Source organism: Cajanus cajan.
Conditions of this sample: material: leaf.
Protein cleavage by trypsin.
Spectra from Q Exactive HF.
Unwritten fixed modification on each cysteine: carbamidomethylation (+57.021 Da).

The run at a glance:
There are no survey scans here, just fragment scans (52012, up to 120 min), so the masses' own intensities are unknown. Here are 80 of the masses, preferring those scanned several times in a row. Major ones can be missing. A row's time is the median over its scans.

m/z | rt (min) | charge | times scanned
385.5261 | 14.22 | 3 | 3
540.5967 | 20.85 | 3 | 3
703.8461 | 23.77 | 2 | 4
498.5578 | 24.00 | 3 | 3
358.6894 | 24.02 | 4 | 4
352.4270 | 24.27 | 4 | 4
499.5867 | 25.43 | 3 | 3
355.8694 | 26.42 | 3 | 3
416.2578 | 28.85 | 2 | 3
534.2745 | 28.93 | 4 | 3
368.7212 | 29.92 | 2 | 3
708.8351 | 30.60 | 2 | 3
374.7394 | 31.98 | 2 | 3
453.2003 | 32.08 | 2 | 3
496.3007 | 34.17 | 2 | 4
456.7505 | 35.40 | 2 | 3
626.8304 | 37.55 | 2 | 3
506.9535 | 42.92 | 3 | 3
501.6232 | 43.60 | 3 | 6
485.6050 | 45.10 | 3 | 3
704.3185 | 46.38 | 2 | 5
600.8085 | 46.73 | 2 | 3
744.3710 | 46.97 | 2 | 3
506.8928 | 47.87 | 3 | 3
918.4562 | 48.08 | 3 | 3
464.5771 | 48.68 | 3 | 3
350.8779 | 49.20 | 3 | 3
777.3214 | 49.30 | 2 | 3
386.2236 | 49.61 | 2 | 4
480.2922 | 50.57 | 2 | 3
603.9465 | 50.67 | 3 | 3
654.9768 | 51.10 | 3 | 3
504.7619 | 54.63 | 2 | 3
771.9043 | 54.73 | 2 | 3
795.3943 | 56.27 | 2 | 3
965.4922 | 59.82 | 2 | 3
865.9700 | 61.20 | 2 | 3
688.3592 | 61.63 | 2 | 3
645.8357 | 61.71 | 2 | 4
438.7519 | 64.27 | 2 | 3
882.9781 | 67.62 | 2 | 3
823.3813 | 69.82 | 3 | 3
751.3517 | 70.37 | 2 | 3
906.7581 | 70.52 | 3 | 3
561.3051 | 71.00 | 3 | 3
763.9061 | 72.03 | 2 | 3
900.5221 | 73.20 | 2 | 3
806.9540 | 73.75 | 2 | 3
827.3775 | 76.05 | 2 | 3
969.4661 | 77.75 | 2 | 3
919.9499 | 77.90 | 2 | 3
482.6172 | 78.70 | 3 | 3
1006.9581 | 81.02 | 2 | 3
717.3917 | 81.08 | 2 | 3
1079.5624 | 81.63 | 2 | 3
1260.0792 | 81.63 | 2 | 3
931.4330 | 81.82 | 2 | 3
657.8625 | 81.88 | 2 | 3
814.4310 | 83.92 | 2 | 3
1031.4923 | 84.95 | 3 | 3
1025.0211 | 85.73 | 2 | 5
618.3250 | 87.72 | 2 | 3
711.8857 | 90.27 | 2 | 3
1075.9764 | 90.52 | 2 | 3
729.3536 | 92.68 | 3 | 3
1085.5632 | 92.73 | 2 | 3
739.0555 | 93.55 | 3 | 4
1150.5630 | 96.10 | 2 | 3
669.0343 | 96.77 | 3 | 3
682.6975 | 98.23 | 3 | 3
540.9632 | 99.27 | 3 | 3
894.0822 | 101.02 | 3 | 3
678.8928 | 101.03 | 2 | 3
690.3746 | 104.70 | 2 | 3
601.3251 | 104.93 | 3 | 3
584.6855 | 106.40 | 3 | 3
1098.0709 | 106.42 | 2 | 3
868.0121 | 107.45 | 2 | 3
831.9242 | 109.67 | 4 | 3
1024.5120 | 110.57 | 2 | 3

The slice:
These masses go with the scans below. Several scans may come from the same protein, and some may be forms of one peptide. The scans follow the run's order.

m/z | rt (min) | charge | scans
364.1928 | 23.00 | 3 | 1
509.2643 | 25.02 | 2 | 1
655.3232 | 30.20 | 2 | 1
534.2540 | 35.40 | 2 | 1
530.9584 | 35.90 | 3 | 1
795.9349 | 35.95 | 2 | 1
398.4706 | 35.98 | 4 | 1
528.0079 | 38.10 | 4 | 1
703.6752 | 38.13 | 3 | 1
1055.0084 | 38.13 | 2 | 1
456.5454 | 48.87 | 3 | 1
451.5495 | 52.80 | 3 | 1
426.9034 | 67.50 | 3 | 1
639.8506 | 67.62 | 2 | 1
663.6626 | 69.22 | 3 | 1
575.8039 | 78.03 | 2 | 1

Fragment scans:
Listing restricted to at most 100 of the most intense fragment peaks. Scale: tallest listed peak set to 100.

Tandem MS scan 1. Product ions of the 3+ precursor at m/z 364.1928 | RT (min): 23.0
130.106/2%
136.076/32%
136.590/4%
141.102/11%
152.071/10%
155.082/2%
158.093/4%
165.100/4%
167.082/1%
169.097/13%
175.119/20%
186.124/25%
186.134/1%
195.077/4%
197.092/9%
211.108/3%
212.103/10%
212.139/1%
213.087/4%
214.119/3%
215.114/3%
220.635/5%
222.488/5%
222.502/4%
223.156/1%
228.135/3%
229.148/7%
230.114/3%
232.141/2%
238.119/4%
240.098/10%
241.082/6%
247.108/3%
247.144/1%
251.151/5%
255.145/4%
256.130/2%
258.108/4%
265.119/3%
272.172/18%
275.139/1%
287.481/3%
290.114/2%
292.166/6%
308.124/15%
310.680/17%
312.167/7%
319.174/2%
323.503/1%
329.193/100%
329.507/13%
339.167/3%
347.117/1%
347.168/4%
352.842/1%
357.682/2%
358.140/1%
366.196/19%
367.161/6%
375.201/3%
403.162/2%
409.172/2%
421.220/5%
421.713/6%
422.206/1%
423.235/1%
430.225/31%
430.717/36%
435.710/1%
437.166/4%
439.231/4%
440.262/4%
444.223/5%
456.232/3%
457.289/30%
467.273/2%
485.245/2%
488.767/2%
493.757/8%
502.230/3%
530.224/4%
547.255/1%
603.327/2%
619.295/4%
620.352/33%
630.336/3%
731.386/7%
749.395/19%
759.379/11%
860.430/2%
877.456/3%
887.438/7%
Sequence: NVQEYKGPR, probability 99%
From: Protein disulfide-isomerase (KK1_003181, A0A151SQ13)
Labelled peaks:
175.119,y1
272.172,y2
136.590,y2(2+)
329.193,y3
165.100,y3(2+)
457.289,y4
229.148,y4(2+)
620.352,y5
310.680,y5(2+)
749.395,y6
375.201,y6(2+)
877.456,y7
439.231,y7(2+)
488.767,y8(2+)
214.119,b2
158.093,y1-NH3
255.145,y2-NH3
312.167,y3-NH3
440.262,y4-NH3
220.635,y4-NH3(2+)
603.327,y5-NH3
731.386,y6-H2O
366.196,y6-H2O(2+)
860.430,y7-NH3
430.225,y7-H2O(2+)
430.717,y7-NH3(2+)
197.092,b2-NH3
186.124,a2
155.082,int. GP
228.135,int. VQ
230.114,int. QE-CO
240.098,int. QE-H2O
258.108,int. QE
292.166,int. YK
136.076,Y immonium

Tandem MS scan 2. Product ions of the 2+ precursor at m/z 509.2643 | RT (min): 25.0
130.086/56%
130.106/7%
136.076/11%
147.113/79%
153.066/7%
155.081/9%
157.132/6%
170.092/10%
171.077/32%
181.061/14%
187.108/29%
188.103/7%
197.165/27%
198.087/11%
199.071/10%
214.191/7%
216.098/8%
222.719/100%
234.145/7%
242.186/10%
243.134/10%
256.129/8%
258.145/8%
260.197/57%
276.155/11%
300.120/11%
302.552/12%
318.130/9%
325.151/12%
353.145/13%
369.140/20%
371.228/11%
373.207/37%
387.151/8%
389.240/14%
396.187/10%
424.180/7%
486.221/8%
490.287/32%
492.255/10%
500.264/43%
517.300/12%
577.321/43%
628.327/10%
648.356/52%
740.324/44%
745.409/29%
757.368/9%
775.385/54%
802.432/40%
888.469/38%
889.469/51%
Sequence: QSGPASTEIK, probability 99%
From: Protein disulfide-isomerase (KK1_003181, A0A151SQ13)
Labelled peaks:
147.113,y1
260.197,y2
389.240,y3
490.287,y4
577.321,y5
648.356,y6
745.409,y7
373.207,y7(2+)
802.432,y8
889.469,y9
216.098,b2
130.086,y1-NH3
242.186,y2-H2O
371.228,y3-H2O
198.087,b2-H2O
199.071,b2-NH3
353.145,b4-NH3
424.180,b5-NH3
740.324,b8-H2O
188.103,a2
500.264,precursor-H2O(2+)
155.081,int. GP
243.134,int. EI
256.129,int. PAS
300.120,int. STE-H2O
318.130,int. STE
486.221,int. PASTE

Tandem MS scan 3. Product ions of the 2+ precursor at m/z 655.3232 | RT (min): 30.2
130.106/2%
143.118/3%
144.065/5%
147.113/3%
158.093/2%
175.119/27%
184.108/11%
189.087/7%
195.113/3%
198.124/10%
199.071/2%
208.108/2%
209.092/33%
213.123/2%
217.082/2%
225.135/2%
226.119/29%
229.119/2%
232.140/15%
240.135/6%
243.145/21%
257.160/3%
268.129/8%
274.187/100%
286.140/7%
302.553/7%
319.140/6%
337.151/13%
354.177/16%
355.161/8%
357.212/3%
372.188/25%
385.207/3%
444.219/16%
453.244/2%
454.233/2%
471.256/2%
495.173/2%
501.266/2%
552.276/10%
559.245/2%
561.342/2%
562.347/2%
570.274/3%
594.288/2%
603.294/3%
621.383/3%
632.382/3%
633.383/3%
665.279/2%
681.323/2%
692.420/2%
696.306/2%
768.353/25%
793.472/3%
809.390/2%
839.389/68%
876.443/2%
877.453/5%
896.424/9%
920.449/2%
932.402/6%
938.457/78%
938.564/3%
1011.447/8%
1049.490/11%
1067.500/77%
Sequence: NKEVASEYDVR, probability 99%
From: Protein disulfide-isomerase (KK1_003181, A0A151SQ13)
Labelled peaks:
175.119,y1
274.187,y2
552.276,y4
681.323,y5
768.353,y6
839.389,y7
938.457,y8
1067.500,y9
243.145,b2
372.188,b3
471.256,b4
158.093,y1-NH3
257.160,y2-NH3
920.449,y8-H2O
1049.490,y9-H2O
225.135,b2-H2O
226.119,b2-NH3
354.177,b3-H2O
355.161,b3-NH3
453.244,b4-H2O
454.233,b4-NH3
189.087,int. SE-CO
199.071,int. SE-H2O
217.082,int. SE
229.119,int. EV
357.212,int. KEV
495.173,int. SEYD

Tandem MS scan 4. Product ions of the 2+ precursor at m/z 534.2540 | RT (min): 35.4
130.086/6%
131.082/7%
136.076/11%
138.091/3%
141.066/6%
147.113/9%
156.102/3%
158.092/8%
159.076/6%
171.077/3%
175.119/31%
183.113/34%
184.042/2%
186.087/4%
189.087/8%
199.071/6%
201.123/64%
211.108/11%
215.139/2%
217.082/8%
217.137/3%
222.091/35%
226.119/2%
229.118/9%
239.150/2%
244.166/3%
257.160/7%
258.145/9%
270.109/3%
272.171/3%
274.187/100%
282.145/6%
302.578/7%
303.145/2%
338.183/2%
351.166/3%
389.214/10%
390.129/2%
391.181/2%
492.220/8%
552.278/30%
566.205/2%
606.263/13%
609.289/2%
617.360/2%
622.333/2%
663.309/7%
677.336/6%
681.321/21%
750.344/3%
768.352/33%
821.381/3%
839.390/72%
Against scan 3, the neutral mass is about 242.14 Da lighter. Recurring here: that scan's y1, y2, y4, y5, y6 and y7. Moved by the same mass: scan 3's b4 to 229.118 (b2 here).
Sequence: EVASEYDVR, probability 99%
From: Protein disulfide-isomerase (KK1_003181, A0A151SQ13)
Labelled peaks:
175.119,y1
274.187,y2
389.214,y3
552.278,y4
681.321,y5
768.352,y6
839.390,y7
229.118,b2
158.092,y1-NH3
257.160,y2-NH3
663.309,y5-H2O
750.344,y6-H2O
821.381,y7-H2O
211.108,b2-H2O
282.145,b3-H2O
201.123,a2
131.082,int. AS-CO
141.066,int. AS-H2O
159.076,int. AS
189.087,int. SE-CO
199.071,int. SE-H2O
217.082,int. SE
258.145,int. VAS
136.076,Y immonium

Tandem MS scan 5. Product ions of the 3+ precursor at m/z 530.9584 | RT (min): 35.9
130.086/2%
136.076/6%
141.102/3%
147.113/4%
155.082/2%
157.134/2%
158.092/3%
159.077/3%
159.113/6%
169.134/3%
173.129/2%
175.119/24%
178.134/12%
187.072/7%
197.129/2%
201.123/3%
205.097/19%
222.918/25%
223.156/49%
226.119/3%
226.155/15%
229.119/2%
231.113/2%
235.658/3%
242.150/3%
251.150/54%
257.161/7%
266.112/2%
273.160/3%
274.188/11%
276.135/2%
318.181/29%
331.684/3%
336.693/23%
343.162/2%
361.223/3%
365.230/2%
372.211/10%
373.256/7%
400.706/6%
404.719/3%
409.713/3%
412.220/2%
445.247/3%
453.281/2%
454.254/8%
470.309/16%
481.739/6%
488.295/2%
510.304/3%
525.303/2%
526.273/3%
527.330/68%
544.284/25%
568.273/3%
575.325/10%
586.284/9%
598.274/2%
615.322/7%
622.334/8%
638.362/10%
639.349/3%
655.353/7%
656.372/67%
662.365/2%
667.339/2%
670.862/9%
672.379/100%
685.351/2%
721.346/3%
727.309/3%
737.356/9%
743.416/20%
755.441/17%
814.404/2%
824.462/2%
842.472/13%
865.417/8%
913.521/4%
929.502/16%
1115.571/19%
Sequence: HLPKGESSVEGPVVR, probability 99%
From: Protein disulfide-isomerase (KK1_003181, A0A151SQ13)
Labelled peaks:
175.119,y1
274.188,y2
373.256,y3
470.309,y4
235.658,y4(2+)
527.330,y5
656.372,y6
755.441,y7
842.472,y8
929.502,y9
1115.571,y11
622.334,y12(2+)
670.862,y13(2+)
251.150,b2
662.365,b6
331.684,b6(2+)
158.092,y1-NH3
257.161,y2-NH3
453.281,y4-NH3
510.304,y5-NH3
638.362,y6-H2O
639.349,y6-NH3
824.462,y8-H2O
409.713,b8-H2O(2+)
223.156,a2
155.082,int. GP
159.077,int. GE-CO
169.134,int. PV-CO
187.072,int. GE
197.129,int. PV
201.123,int. VE-CO
226.155,int. PK
229.119,int. VE
412.220,int. PKGE
586.284,int. PKGESS

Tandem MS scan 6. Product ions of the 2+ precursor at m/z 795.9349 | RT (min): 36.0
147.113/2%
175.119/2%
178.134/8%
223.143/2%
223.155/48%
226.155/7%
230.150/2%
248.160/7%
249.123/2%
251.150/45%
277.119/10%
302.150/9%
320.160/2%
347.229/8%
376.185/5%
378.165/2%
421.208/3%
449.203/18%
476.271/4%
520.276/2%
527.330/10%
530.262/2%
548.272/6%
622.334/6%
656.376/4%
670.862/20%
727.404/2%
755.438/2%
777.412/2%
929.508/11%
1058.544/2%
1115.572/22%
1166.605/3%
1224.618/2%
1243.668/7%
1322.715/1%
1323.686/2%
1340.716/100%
Same neutral mass as scan 5, at another charge and at about the same time. Shared peaks include that scan's y1, y5, y6, y7, y9, y11, y12(2+) and y13(2+).
Sequence: HLPKGESSVEGPVVR, probability 99%
From: Protein disulfide-isomerase (KK1_003181, A0A151SQ13)
Labelled peaks:
175.119,y1
527.330,y5
656.376,y6
755.438,y7
929.508,y9
1058.544,y10
1115.572,y11
1243.668,y12
622.334,y12(2+)
1340.716,y13
670.862,y13(2+)
727.404,y14(2+)
251.150,b2
1322.715,y13-H2O
1323.686,y13-NH3
223.155,a2
226.155,int. PK

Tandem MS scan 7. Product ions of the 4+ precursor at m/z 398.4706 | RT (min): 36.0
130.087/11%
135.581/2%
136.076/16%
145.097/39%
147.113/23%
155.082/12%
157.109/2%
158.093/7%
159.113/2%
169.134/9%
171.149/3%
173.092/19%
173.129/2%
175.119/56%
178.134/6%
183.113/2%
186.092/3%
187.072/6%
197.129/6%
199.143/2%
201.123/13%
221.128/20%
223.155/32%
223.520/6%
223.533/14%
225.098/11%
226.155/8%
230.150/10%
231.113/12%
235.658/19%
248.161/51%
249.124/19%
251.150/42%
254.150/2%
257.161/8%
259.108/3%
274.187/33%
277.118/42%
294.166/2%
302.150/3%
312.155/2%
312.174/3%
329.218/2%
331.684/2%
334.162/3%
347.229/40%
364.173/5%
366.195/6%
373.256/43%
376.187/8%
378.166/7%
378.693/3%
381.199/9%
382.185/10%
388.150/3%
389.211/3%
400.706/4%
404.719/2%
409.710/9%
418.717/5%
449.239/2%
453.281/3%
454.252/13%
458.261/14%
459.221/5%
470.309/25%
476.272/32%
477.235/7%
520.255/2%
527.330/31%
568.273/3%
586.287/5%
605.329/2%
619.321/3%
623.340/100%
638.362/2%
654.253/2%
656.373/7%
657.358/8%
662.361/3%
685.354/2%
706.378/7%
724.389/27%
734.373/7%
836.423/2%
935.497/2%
Same neutral mass as scan 5, in a different charge state and at about the same time. The peaks in common include that scan's b6(2+), y1, y2, y3, y4, y4(2+), y5 and y6.
Sequence: HLPKGESSVEGPVVR, probability 99%
From: Protein disulfide-isomerase (KK1_003181, A0A151SQ13)
Labelled peaks:
175.119,y1
274.187,y2
373.256,y3
470.309,y4
235.658,y4(2+)
527.330,y5
656.373,y6
251.150,b2
662.361,b6
331.684,b6(2+)
836.423,b8
418.717,b8(2+)
935.497,b9
157.109,y1-H2O
158.093,y1-NH3
257.161,y2-NH3
453.281,y4-NH3
638.362,y6-H2O
366.195,b7-H2O(2+)
409.710,b8-H2O(2+)
223.155,a2
254.150,int. GPV
586.287,int. PKGESS

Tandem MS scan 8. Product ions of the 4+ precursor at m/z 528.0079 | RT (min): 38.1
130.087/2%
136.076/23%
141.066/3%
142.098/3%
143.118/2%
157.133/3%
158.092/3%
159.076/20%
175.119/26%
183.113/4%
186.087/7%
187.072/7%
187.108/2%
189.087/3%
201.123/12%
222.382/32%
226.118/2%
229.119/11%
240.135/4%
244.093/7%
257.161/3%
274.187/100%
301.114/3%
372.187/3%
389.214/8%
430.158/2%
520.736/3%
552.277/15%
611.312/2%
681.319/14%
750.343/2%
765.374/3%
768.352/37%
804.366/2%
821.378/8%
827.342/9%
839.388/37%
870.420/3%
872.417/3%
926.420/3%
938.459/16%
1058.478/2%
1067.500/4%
Compared with scan 3, this peptide measures about 799.37 Da heavier. Shared peaks include scan 3's y1, y2, y4, y5, y6, y7, y8 and y9.
Sequence: IDANEEKNKEVASEYDVR, probability 99%
From: Protein disulfide-isomerase (KK1_003181, A0A151SQ13)
Labelled peaks:
175.119,y1
274.187,y2
389.214,y3
552.277,y4
681.319,y5
768.352,y6
839.388,y7
938.459,y8
1067.500,y9
229.119,b2
158.092,y1-NH3
257.161,y2-NH3
372.187,y3-NH3
750.343,y6-H2O
821.378,y7-H2O
201.123,a2
141.066,int. AS-H2O
159.076,int. AS
186.087,int. AN
187.072,int. DA
244.093,int. NE
301.114,int. DAN
430.158,int. DANE
136.076,Y immonium

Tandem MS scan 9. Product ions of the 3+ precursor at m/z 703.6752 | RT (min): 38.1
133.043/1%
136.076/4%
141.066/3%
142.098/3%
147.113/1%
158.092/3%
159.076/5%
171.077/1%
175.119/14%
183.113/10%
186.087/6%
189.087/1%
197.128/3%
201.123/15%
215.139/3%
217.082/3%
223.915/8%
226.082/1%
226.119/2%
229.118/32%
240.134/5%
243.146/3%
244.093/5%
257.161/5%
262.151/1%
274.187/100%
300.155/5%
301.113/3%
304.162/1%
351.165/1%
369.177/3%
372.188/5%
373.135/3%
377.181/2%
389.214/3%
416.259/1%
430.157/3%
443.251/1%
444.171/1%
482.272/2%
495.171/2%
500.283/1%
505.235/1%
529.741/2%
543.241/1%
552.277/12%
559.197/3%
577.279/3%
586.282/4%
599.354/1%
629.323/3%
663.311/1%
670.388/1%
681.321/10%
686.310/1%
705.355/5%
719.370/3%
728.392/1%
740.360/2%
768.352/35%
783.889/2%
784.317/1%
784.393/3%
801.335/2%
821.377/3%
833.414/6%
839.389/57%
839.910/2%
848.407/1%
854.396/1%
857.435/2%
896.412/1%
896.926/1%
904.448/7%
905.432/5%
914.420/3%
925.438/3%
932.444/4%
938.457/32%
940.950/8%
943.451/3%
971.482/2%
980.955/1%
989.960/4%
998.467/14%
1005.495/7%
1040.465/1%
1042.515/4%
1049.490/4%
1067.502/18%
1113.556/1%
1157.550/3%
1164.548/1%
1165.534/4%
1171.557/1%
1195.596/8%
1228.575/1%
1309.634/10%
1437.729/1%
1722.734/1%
Same neutral mass as scan 8, in a different charge state and at about the same time. Shared peaks include scan 8's y2, y3, y4, y5, y6, y7, y8 and y9.
Sequence: IDANEEKNKEVASEYDVR, probability 99%
From: Protein disulfide-isomerase (KK1_003181, A0A151SQ13)
Labelled peaks:
175.119,y1
274.187,y2
389.214,y3
552.277,y4
681.321,y5
768.352,y6
839.389,y7
938.457,y8
1067.502,y9
1195.596,y10
1309.634,y11
1437.729,y12
719.370,y12(2+)
783.889,y13(2+)
848.407,y14(2+)
905.432,y15(2+)
940.950,y16(2+)
998.467,y17(2+)
229.118,b2
300.155,b3
543.241,b5
914.420,b8
1042.515,b9
1171.557,b10
586.282,b10(2+)
158.092,y1-NH3
257.161,y2-NH3
372.188,y3-NH3
663.311,y5-H2O
821.377,y7-H2O
1049.490,y9-H2O
896.926,y15-NH3(2+)
932.444,y16-NH3(2+)
989.960,y17-NH3(2+)
896.412,b8-H2O
577.279,b10-H2O(2+)
201.123,a2
141.066,int. AS-H2O
159.076,int. AS
186.087,int. AN
189.087,int. SE-CO
217.082,int. SE
226.082,int. NE-H2O
243.146,int. KN
244.093,int. NE
301.113,int. DAN
373.135,int. NEE
430.157,int. DANE
444.171,int. ANEE
495.171,int. SEYD
500.283,int. EKNK
136.076,Y immonium

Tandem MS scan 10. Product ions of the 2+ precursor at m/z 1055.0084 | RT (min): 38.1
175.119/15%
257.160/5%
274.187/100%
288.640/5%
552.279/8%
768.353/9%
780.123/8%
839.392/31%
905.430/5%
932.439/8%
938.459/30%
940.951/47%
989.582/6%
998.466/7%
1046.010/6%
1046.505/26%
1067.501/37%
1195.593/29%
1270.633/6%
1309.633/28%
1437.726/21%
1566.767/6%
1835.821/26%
The same neutral mass as scan 8, in a different charge state and at about the same time. Shared peaks include that scan's y1, y2, y4, y6, y7, y8 and y9.
Sequence: IDANEEKNKEVASEYDVR, probability 99%
From: Protein disulfide-isomerase (KK1_003181, A0A151SQ13)
Labelled peaks:
175.119,y1
274.187,y2
552.279,y4
768.353,y6
839.392,y7
938.459,y8
1067.501,y9
1195.593,y10
1309.633,y11
1437.726,y12
1566.767,y13
905.430,y15(2+)
940.951,y16(2+)
998.466,y17(2+)
1270.633,b11
1835.821,b16
257.160,y2-NH3
932.439,y16-NH3(2+)
1046.010,precursor-H2O(2+)
1046.505,precursor-NH3(2+)

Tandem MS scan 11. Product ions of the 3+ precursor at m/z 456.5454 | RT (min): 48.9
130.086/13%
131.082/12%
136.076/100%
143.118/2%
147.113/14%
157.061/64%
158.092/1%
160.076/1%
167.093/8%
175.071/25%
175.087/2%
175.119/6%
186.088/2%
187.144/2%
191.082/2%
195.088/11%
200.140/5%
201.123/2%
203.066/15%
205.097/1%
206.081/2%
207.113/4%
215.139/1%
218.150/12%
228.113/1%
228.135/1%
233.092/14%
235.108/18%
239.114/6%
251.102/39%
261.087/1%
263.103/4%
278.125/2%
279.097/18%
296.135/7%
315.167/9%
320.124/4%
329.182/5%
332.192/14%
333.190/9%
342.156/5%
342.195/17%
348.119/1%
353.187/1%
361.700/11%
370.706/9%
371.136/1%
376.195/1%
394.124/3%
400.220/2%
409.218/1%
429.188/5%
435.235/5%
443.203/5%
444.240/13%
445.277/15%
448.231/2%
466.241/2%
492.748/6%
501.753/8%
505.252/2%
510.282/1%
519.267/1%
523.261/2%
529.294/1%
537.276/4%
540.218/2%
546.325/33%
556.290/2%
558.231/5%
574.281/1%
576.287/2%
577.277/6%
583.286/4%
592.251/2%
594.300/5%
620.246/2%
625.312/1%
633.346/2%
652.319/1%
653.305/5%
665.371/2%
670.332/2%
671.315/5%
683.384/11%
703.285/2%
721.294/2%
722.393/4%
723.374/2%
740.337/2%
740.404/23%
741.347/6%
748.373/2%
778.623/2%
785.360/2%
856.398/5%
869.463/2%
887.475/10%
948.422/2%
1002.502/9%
Sequence: SDYDFGHTLNAK, probability 99%
From: Protein disulfide-isomerase (KK1_003181, A0A151SQ13)
Labelled peaks:
147.113,y1
218.150,y2
332.192,y3
445.277,y4
546.325,y5
683.384,y6
342.195,y6(2+)
740.404,y7
370.706,y7(2+)
887.475,y8
444.240,y8(2+)
1002.502,y9
501.753,y9(2+)
583.286,y10(2+)
203.066,b2
130.086,y1-NH3
200.140,y2-H2O
201.123,y2-NH3
315.167,y3-NH3
529.294,y5-NH3
665.371,y6-H2O
333.190,y6-H2O(2+)
722.393,y7-H2O
723.374,y7-NH3
361.700,y7-H2O(2+)
869.463,y8-H2O
435.235,y8-H2O(2+)
492.748,y9-H2O(2+)
574.281,y10-H2O(2+)
348.119,b3-H2O
175.071,a2
158.092,int. NA-CO
167.093,int. GH-CO
186.088,int. NA
187.144,int. TL-CO
195.088,int. GH
205.097,int. FG
215.139,int. TL
228.135,int. LN
235.108,int. DF-CO
239.114,int. HT
251.102,int. DY-CO
263.103,int. DF
278.125,int. GHT-H2O
279.097,int. DY
296.135,int. GHT
320.124,int. DFG
329.182,int. TLN
342.156,int. FGH
394.124,int. DYD
400.220,int. TLNA
409.218,int. GHTL
443.203,int. FGHT
466.241,int. HTLN
136.076,Y immonium

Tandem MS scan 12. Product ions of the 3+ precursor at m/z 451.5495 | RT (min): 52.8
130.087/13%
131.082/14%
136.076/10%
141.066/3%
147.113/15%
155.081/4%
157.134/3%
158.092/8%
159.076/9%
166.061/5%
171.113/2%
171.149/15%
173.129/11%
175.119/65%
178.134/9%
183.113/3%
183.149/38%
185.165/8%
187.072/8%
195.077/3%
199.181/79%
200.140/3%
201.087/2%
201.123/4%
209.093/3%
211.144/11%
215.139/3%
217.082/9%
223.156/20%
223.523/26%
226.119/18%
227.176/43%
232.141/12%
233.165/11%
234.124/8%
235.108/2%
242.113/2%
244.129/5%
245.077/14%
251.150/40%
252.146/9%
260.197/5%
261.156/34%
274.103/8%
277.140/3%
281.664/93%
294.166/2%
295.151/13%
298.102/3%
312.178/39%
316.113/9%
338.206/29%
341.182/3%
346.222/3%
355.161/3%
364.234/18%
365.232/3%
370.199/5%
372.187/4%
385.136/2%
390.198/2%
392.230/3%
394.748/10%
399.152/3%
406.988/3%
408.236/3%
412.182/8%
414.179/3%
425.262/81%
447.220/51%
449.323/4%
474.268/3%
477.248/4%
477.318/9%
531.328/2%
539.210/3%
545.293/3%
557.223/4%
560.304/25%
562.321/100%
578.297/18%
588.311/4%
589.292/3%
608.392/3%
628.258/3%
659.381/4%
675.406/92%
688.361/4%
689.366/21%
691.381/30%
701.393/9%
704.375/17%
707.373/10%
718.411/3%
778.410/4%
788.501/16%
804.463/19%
Sequence: SADEATAFIGENK, probability 99%
From: Protein disulfide-isomerase (KK1_003181, A0A151SQ13)
Labelled peaks:
147.113,y1
261.156,y2
131.082,y2(2+)
390.198,y3
447.220,y4
560.304,y5
707.373,y6
778.410,y7
159.076,b2
274.103,b3
130.087,y1-NH3
244.129,y2-NH3
372.187,y3-H2O
689.366,y6-H2O
141.066,b2-H2O
385.136,b4-H2O
557.223,b6-H2O
628.258,b7-H2O

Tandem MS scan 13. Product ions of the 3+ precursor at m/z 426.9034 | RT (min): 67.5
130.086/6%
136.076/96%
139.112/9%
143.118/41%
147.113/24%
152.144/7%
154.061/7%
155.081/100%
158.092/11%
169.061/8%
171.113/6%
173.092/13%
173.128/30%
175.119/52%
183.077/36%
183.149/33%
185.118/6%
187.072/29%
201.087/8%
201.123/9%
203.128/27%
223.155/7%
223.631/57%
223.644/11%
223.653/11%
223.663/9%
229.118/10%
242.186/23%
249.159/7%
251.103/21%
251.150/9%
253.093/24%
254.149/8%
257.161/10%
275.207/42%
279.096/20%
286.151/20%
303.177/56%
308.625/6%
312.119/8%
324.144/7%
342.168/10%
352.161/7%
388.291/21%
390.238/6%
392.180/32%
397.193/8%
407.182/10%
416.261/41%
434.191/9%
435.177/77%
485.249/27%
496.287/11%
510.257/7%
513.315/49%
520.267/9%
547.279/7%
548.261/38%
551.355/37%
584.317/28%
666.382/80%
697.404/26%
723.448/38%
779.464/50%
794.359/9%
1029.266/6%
Sequence: EAEGIIDYLKK, probability 99%
From: Protein disulfide-isomerase (KK1_003181, A0A151SQ13)
Labelled peaks:
147.113,y1
275.207,y2
388.291,y3
551.355,y4
666.382,y5
779.464,y6
390.238,y6(2+)
201.087,b2
130.086,y1-NH3
183.077,b2-H2O
312.119,b3-H2O
173.092,a2
392.180,int. IDY
136.076,Y immonium

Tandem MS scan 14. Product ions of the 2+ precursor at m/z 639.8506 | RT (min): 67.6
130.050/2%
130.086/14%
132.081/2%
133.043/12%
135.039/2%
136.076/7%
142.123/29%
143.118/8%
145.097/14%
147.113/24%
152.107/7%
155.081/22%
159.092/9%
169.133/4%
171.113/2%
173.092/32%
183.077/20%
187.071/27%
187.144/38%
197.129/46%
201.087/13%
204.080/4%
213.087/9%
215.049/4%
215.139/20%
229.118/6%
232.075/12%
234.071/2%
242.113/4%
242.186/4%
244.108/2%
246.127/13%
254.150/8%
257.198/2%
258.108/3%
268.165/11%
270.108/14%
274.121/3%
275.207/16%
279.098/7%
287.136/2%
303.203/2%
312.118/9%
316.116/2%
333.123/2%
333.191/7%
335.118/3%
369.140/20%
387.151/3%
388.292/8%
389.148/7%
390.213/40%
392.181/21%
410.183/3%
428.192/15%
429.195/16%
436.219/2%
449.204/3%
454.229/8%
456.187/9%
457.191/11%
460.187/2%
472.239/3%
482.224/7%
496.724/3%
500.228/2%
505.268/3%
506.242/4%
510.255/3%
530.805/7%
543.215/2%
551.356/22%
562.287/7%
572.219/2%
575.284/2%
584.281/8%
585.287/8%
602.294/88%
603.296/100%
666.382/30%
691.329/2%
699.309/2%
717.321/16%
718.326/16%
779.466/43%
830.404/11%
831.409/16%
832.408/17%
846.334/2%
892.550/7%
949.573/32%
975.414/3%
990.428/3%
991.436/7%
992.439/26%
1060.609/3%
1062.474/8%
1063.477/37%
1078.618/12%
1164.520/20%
Same neutral mass as scan 13, in a different charge state and at about the same time. The peaks in common include that scan's b2, y1, y2, y3, y4, y5 and y6.
Sequence: EAEGIIDYLKK, probability 99%
From: Protein disulfide-isomerase (KK1_003181, A0A151SQ13)
Labelled peaks:
147.113,y1
275.207,y2
388.292,y3
551.356,y4
666.382,y5
779.466,y6
892.550,y7
949.573,y8
1078.618,y9
201.087,b2
387.151,b4
130.086,y1-NH3
257.198,y2-H2O
1060.609,y9-H2O
530.805,y9-H2O(2+)
183.077,b2-H2O
312.118,b3-H2O
369.140,b4-H2O
482.224,b5-H2O
173.092,a2
258.108,int. AEG
392.181,int. IDY
505.268,int. IIDY
136.076,Y immonium

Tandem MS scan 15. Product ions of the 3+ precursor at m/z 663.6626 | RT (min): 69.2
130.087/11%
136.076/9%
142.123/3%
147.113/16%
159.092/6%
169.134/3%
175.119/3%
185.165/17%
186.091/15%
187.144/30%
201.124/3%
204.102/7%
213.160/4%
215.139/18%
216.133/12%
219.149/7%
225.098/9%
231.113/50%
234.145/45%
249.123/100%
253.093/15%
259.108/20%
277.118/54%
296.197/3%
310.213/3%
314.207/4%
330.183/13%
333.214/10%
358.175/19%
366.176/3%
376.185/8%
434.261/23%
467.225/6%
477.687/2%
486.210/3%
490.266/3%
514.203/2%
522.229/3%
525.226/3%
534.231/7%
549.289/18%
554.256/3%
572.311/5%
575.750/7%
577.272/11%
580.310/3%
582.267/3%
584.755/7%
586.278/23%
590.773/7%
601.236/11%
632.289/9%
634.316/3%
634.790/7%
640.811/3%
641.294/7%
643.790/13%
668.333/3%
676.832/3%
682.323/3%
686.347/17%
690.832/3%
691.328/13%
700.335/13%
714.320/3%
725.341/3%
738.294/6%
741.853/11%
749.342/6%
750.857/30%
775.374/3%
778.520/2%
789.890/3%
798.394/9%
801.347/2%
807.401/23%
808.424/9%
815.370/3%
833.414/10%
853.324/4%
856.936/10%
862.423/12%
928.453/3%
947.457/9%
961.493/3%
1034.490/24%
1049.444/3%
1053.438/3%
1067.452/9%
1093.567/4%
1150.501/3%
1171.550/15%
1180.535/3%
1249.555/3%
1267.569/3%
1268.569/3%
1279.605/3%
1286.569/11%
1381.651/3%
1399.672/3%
Sequence: EFVLTLDHSNFHDTVSK, probability 99%
From: Protein disulfide-isomerase (KK1_003181, A0A151SQ13)
Labelled peaks:
147.113,y1
234.145,y2
333.214,y3
434.261,y4
549.289,y5
686.347,y6
833.414,y7
947.457,y8
1034.490,y9
1171.550,y10
586.278,y10(2+)
1286.569,y11
643.790,y11(2+)
1399.672,y12
700.335,y12(2+)
750.857,y13(2+)
807.401,y14(2+)
856.936,y15(2+)
277.118,b2
376.185,b3
130.087,y1-NH3
216.133,y2-H2O
668.333,y6-H2O
577.272,y10-H2O(2+)
1268.569,y11-H2O
634.790,y11-H2O(2+)
1381.651,y12-H2O
691.328,y12-H2O(2+)
741.853,y13-H2O(2+)
798.394,y14-H2O(2+)
259.108,b2-H2O
358.175,b3-H2O
572.311,b5-H2O
249.123,a2
185.165,int. VL-CO
187.144,int. LT-CO
201.124,int. TV
213.160,int. VL
215.139,int. LT
225.098,int. HS
253.093,int. DH
296.197,int. VLT-H2O
314.207,int. VLT
366.176,int. LDH
467.225,int. TLDH
486.210,int. HSNF
514.203,int. NFHD

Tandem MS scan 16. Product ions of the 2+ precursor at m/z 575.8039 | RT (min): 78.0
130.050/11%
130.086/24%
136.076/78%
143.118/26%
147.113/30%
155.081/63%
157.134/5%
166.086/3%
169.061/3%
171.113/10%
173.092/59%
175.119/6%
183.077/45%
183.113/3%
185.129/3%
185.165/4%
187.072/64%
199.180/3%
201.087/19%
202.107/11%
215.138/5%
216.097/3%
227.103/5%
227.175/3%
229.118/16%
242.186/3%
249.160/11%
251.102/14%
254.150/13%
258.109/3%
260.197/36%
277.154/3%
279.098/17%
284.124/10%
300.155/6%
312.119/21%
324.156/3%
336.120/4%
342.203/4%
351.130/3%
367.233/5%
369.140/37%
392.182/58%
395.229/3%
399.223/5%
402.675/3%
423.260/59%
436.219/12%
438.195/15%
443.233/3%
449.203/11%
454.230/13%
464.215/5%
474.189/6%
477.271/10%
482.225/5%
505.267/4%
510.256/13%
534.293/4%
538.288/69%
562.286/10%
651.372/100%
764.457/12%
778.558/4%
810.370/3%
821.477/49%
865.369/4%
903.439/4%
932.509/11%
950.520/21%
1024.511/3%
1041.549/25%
Compared with scan 14, this peptide measures about 128.09 Da lighter. Recurring here: scan 14's b2 and y1. Shifted by that mass: that scan's y3 to 260.197 (y2 here), y4 to 423.260 (y3 here), y5 to 538.288 (y4 here), y6 to 651.372 (y5 here), y7 to 764.457 (y6 here).
Sequence: EAEGIIDYLK, probability 99%
From: Protein disulfide-isomerase (KK1_003181, A0A151SQ13)
Labelled peaks:
147.113,y1
260.197,y2
423.260,y3
538.288,y4
651.372,y5
764.457,y6
821.477,y7
950.520,y8
201.087,b2
130.086,y1-NH3
242.186,y2-H2O
932.509,y8-H2O
183.077,b2-H2O
312.119,b3-H2O
369.140,b4-H2O
482.225,b5-H2O
173.092,a2
143.118,int. GI-CO
169.061,int. EG-H2O
171.113,int. GI
187.072,int. EG
199.180,int. II-CO
227.175,int. II
229.118,int. ID
249.160,int. YL-CO
251.102,int. DY-CO
258.109,int. AEG
277.154,int. YL
279.098,int. DY
300.155,int. EGI
342.203,int. IID
392.182,int. IDY
399.223,int. GIID
505.267,int. IIDY
136.076,Y immonium

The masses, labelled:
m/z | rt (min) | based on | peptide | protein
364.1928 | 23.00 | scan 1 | NVQEYKGPR | Protein disulfide-isomerase (A0A151SQ13)
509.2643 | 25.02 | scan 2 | QSGPASTEIK | Protein disulfide-isomerase (A0A151SQ13)
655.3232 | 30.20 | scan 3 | NKEVASEYDVR | Protein disulfide-isomerase (A0A151SQ13)
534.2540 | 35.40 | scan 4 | EVASEYDVR | Protein disulfide-isomerase (A0A151SQ13)
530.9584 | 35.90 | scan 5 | HLPKGESSVEGPVVR | Protein disulfide-isomerase (A0A151SQ13)
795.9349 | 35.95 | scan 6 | HLPKGESSVEGPVVR | Protein disulfide-isomerase (A0A151SQ13)
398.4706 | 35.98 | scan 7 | HLPKGESSVEGPVVR | Protein disulfide-isomerase (A0A151SQ13)
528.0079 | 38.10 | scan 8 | IDANEEKNKEVASEYDVR | Protein disulfide-isomerase (A0A151SQ13)
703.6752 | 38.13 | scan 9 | IDANEEKNKEVASEYDVR | Protein disulfide-isomerase (A0A151SQ13)
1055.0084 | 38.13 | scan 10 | IDANEEKNKEVASEYDVR | Protein disulfide-isomerase (A0A151SQ13)
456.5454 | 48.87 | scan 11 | SDYDFGHTLNAK | Protein disulfide-isomerase (A0A151SQ13)
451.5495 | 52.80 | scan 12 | SADEATAFIGENK | Protein disulfide-isomerase (A0A151SQ13)
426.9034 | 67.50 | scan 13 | EAEGIIDYLKK | Protein disulfide-isomerase (A0A151SQ13)
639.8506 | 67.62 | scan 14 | EAEGIIDYLKK | Protein disulfide-isomerase (A0A151SQ13)
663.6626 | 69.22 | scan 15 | EFVLTLDHSNFHDTVSK | Protein disulfide-isomerase (A0A151SQ13)
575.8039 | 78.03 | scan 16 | EAEGIIDYLK | Protein disulfide-isomerase (A0A151SQ13)

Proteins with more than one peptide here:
- Scans 1, 2, 3, 4, 5, 6, 7, 8, 9, 10, 11, 12, 13, 14, 15 and 16: 11 peptides of Protein disulfide-isomerase (KK1_003181, A0A151SQ13). These scans cover residues 46-62, 104-121, 135-177 and 204-230 of its 520 residues.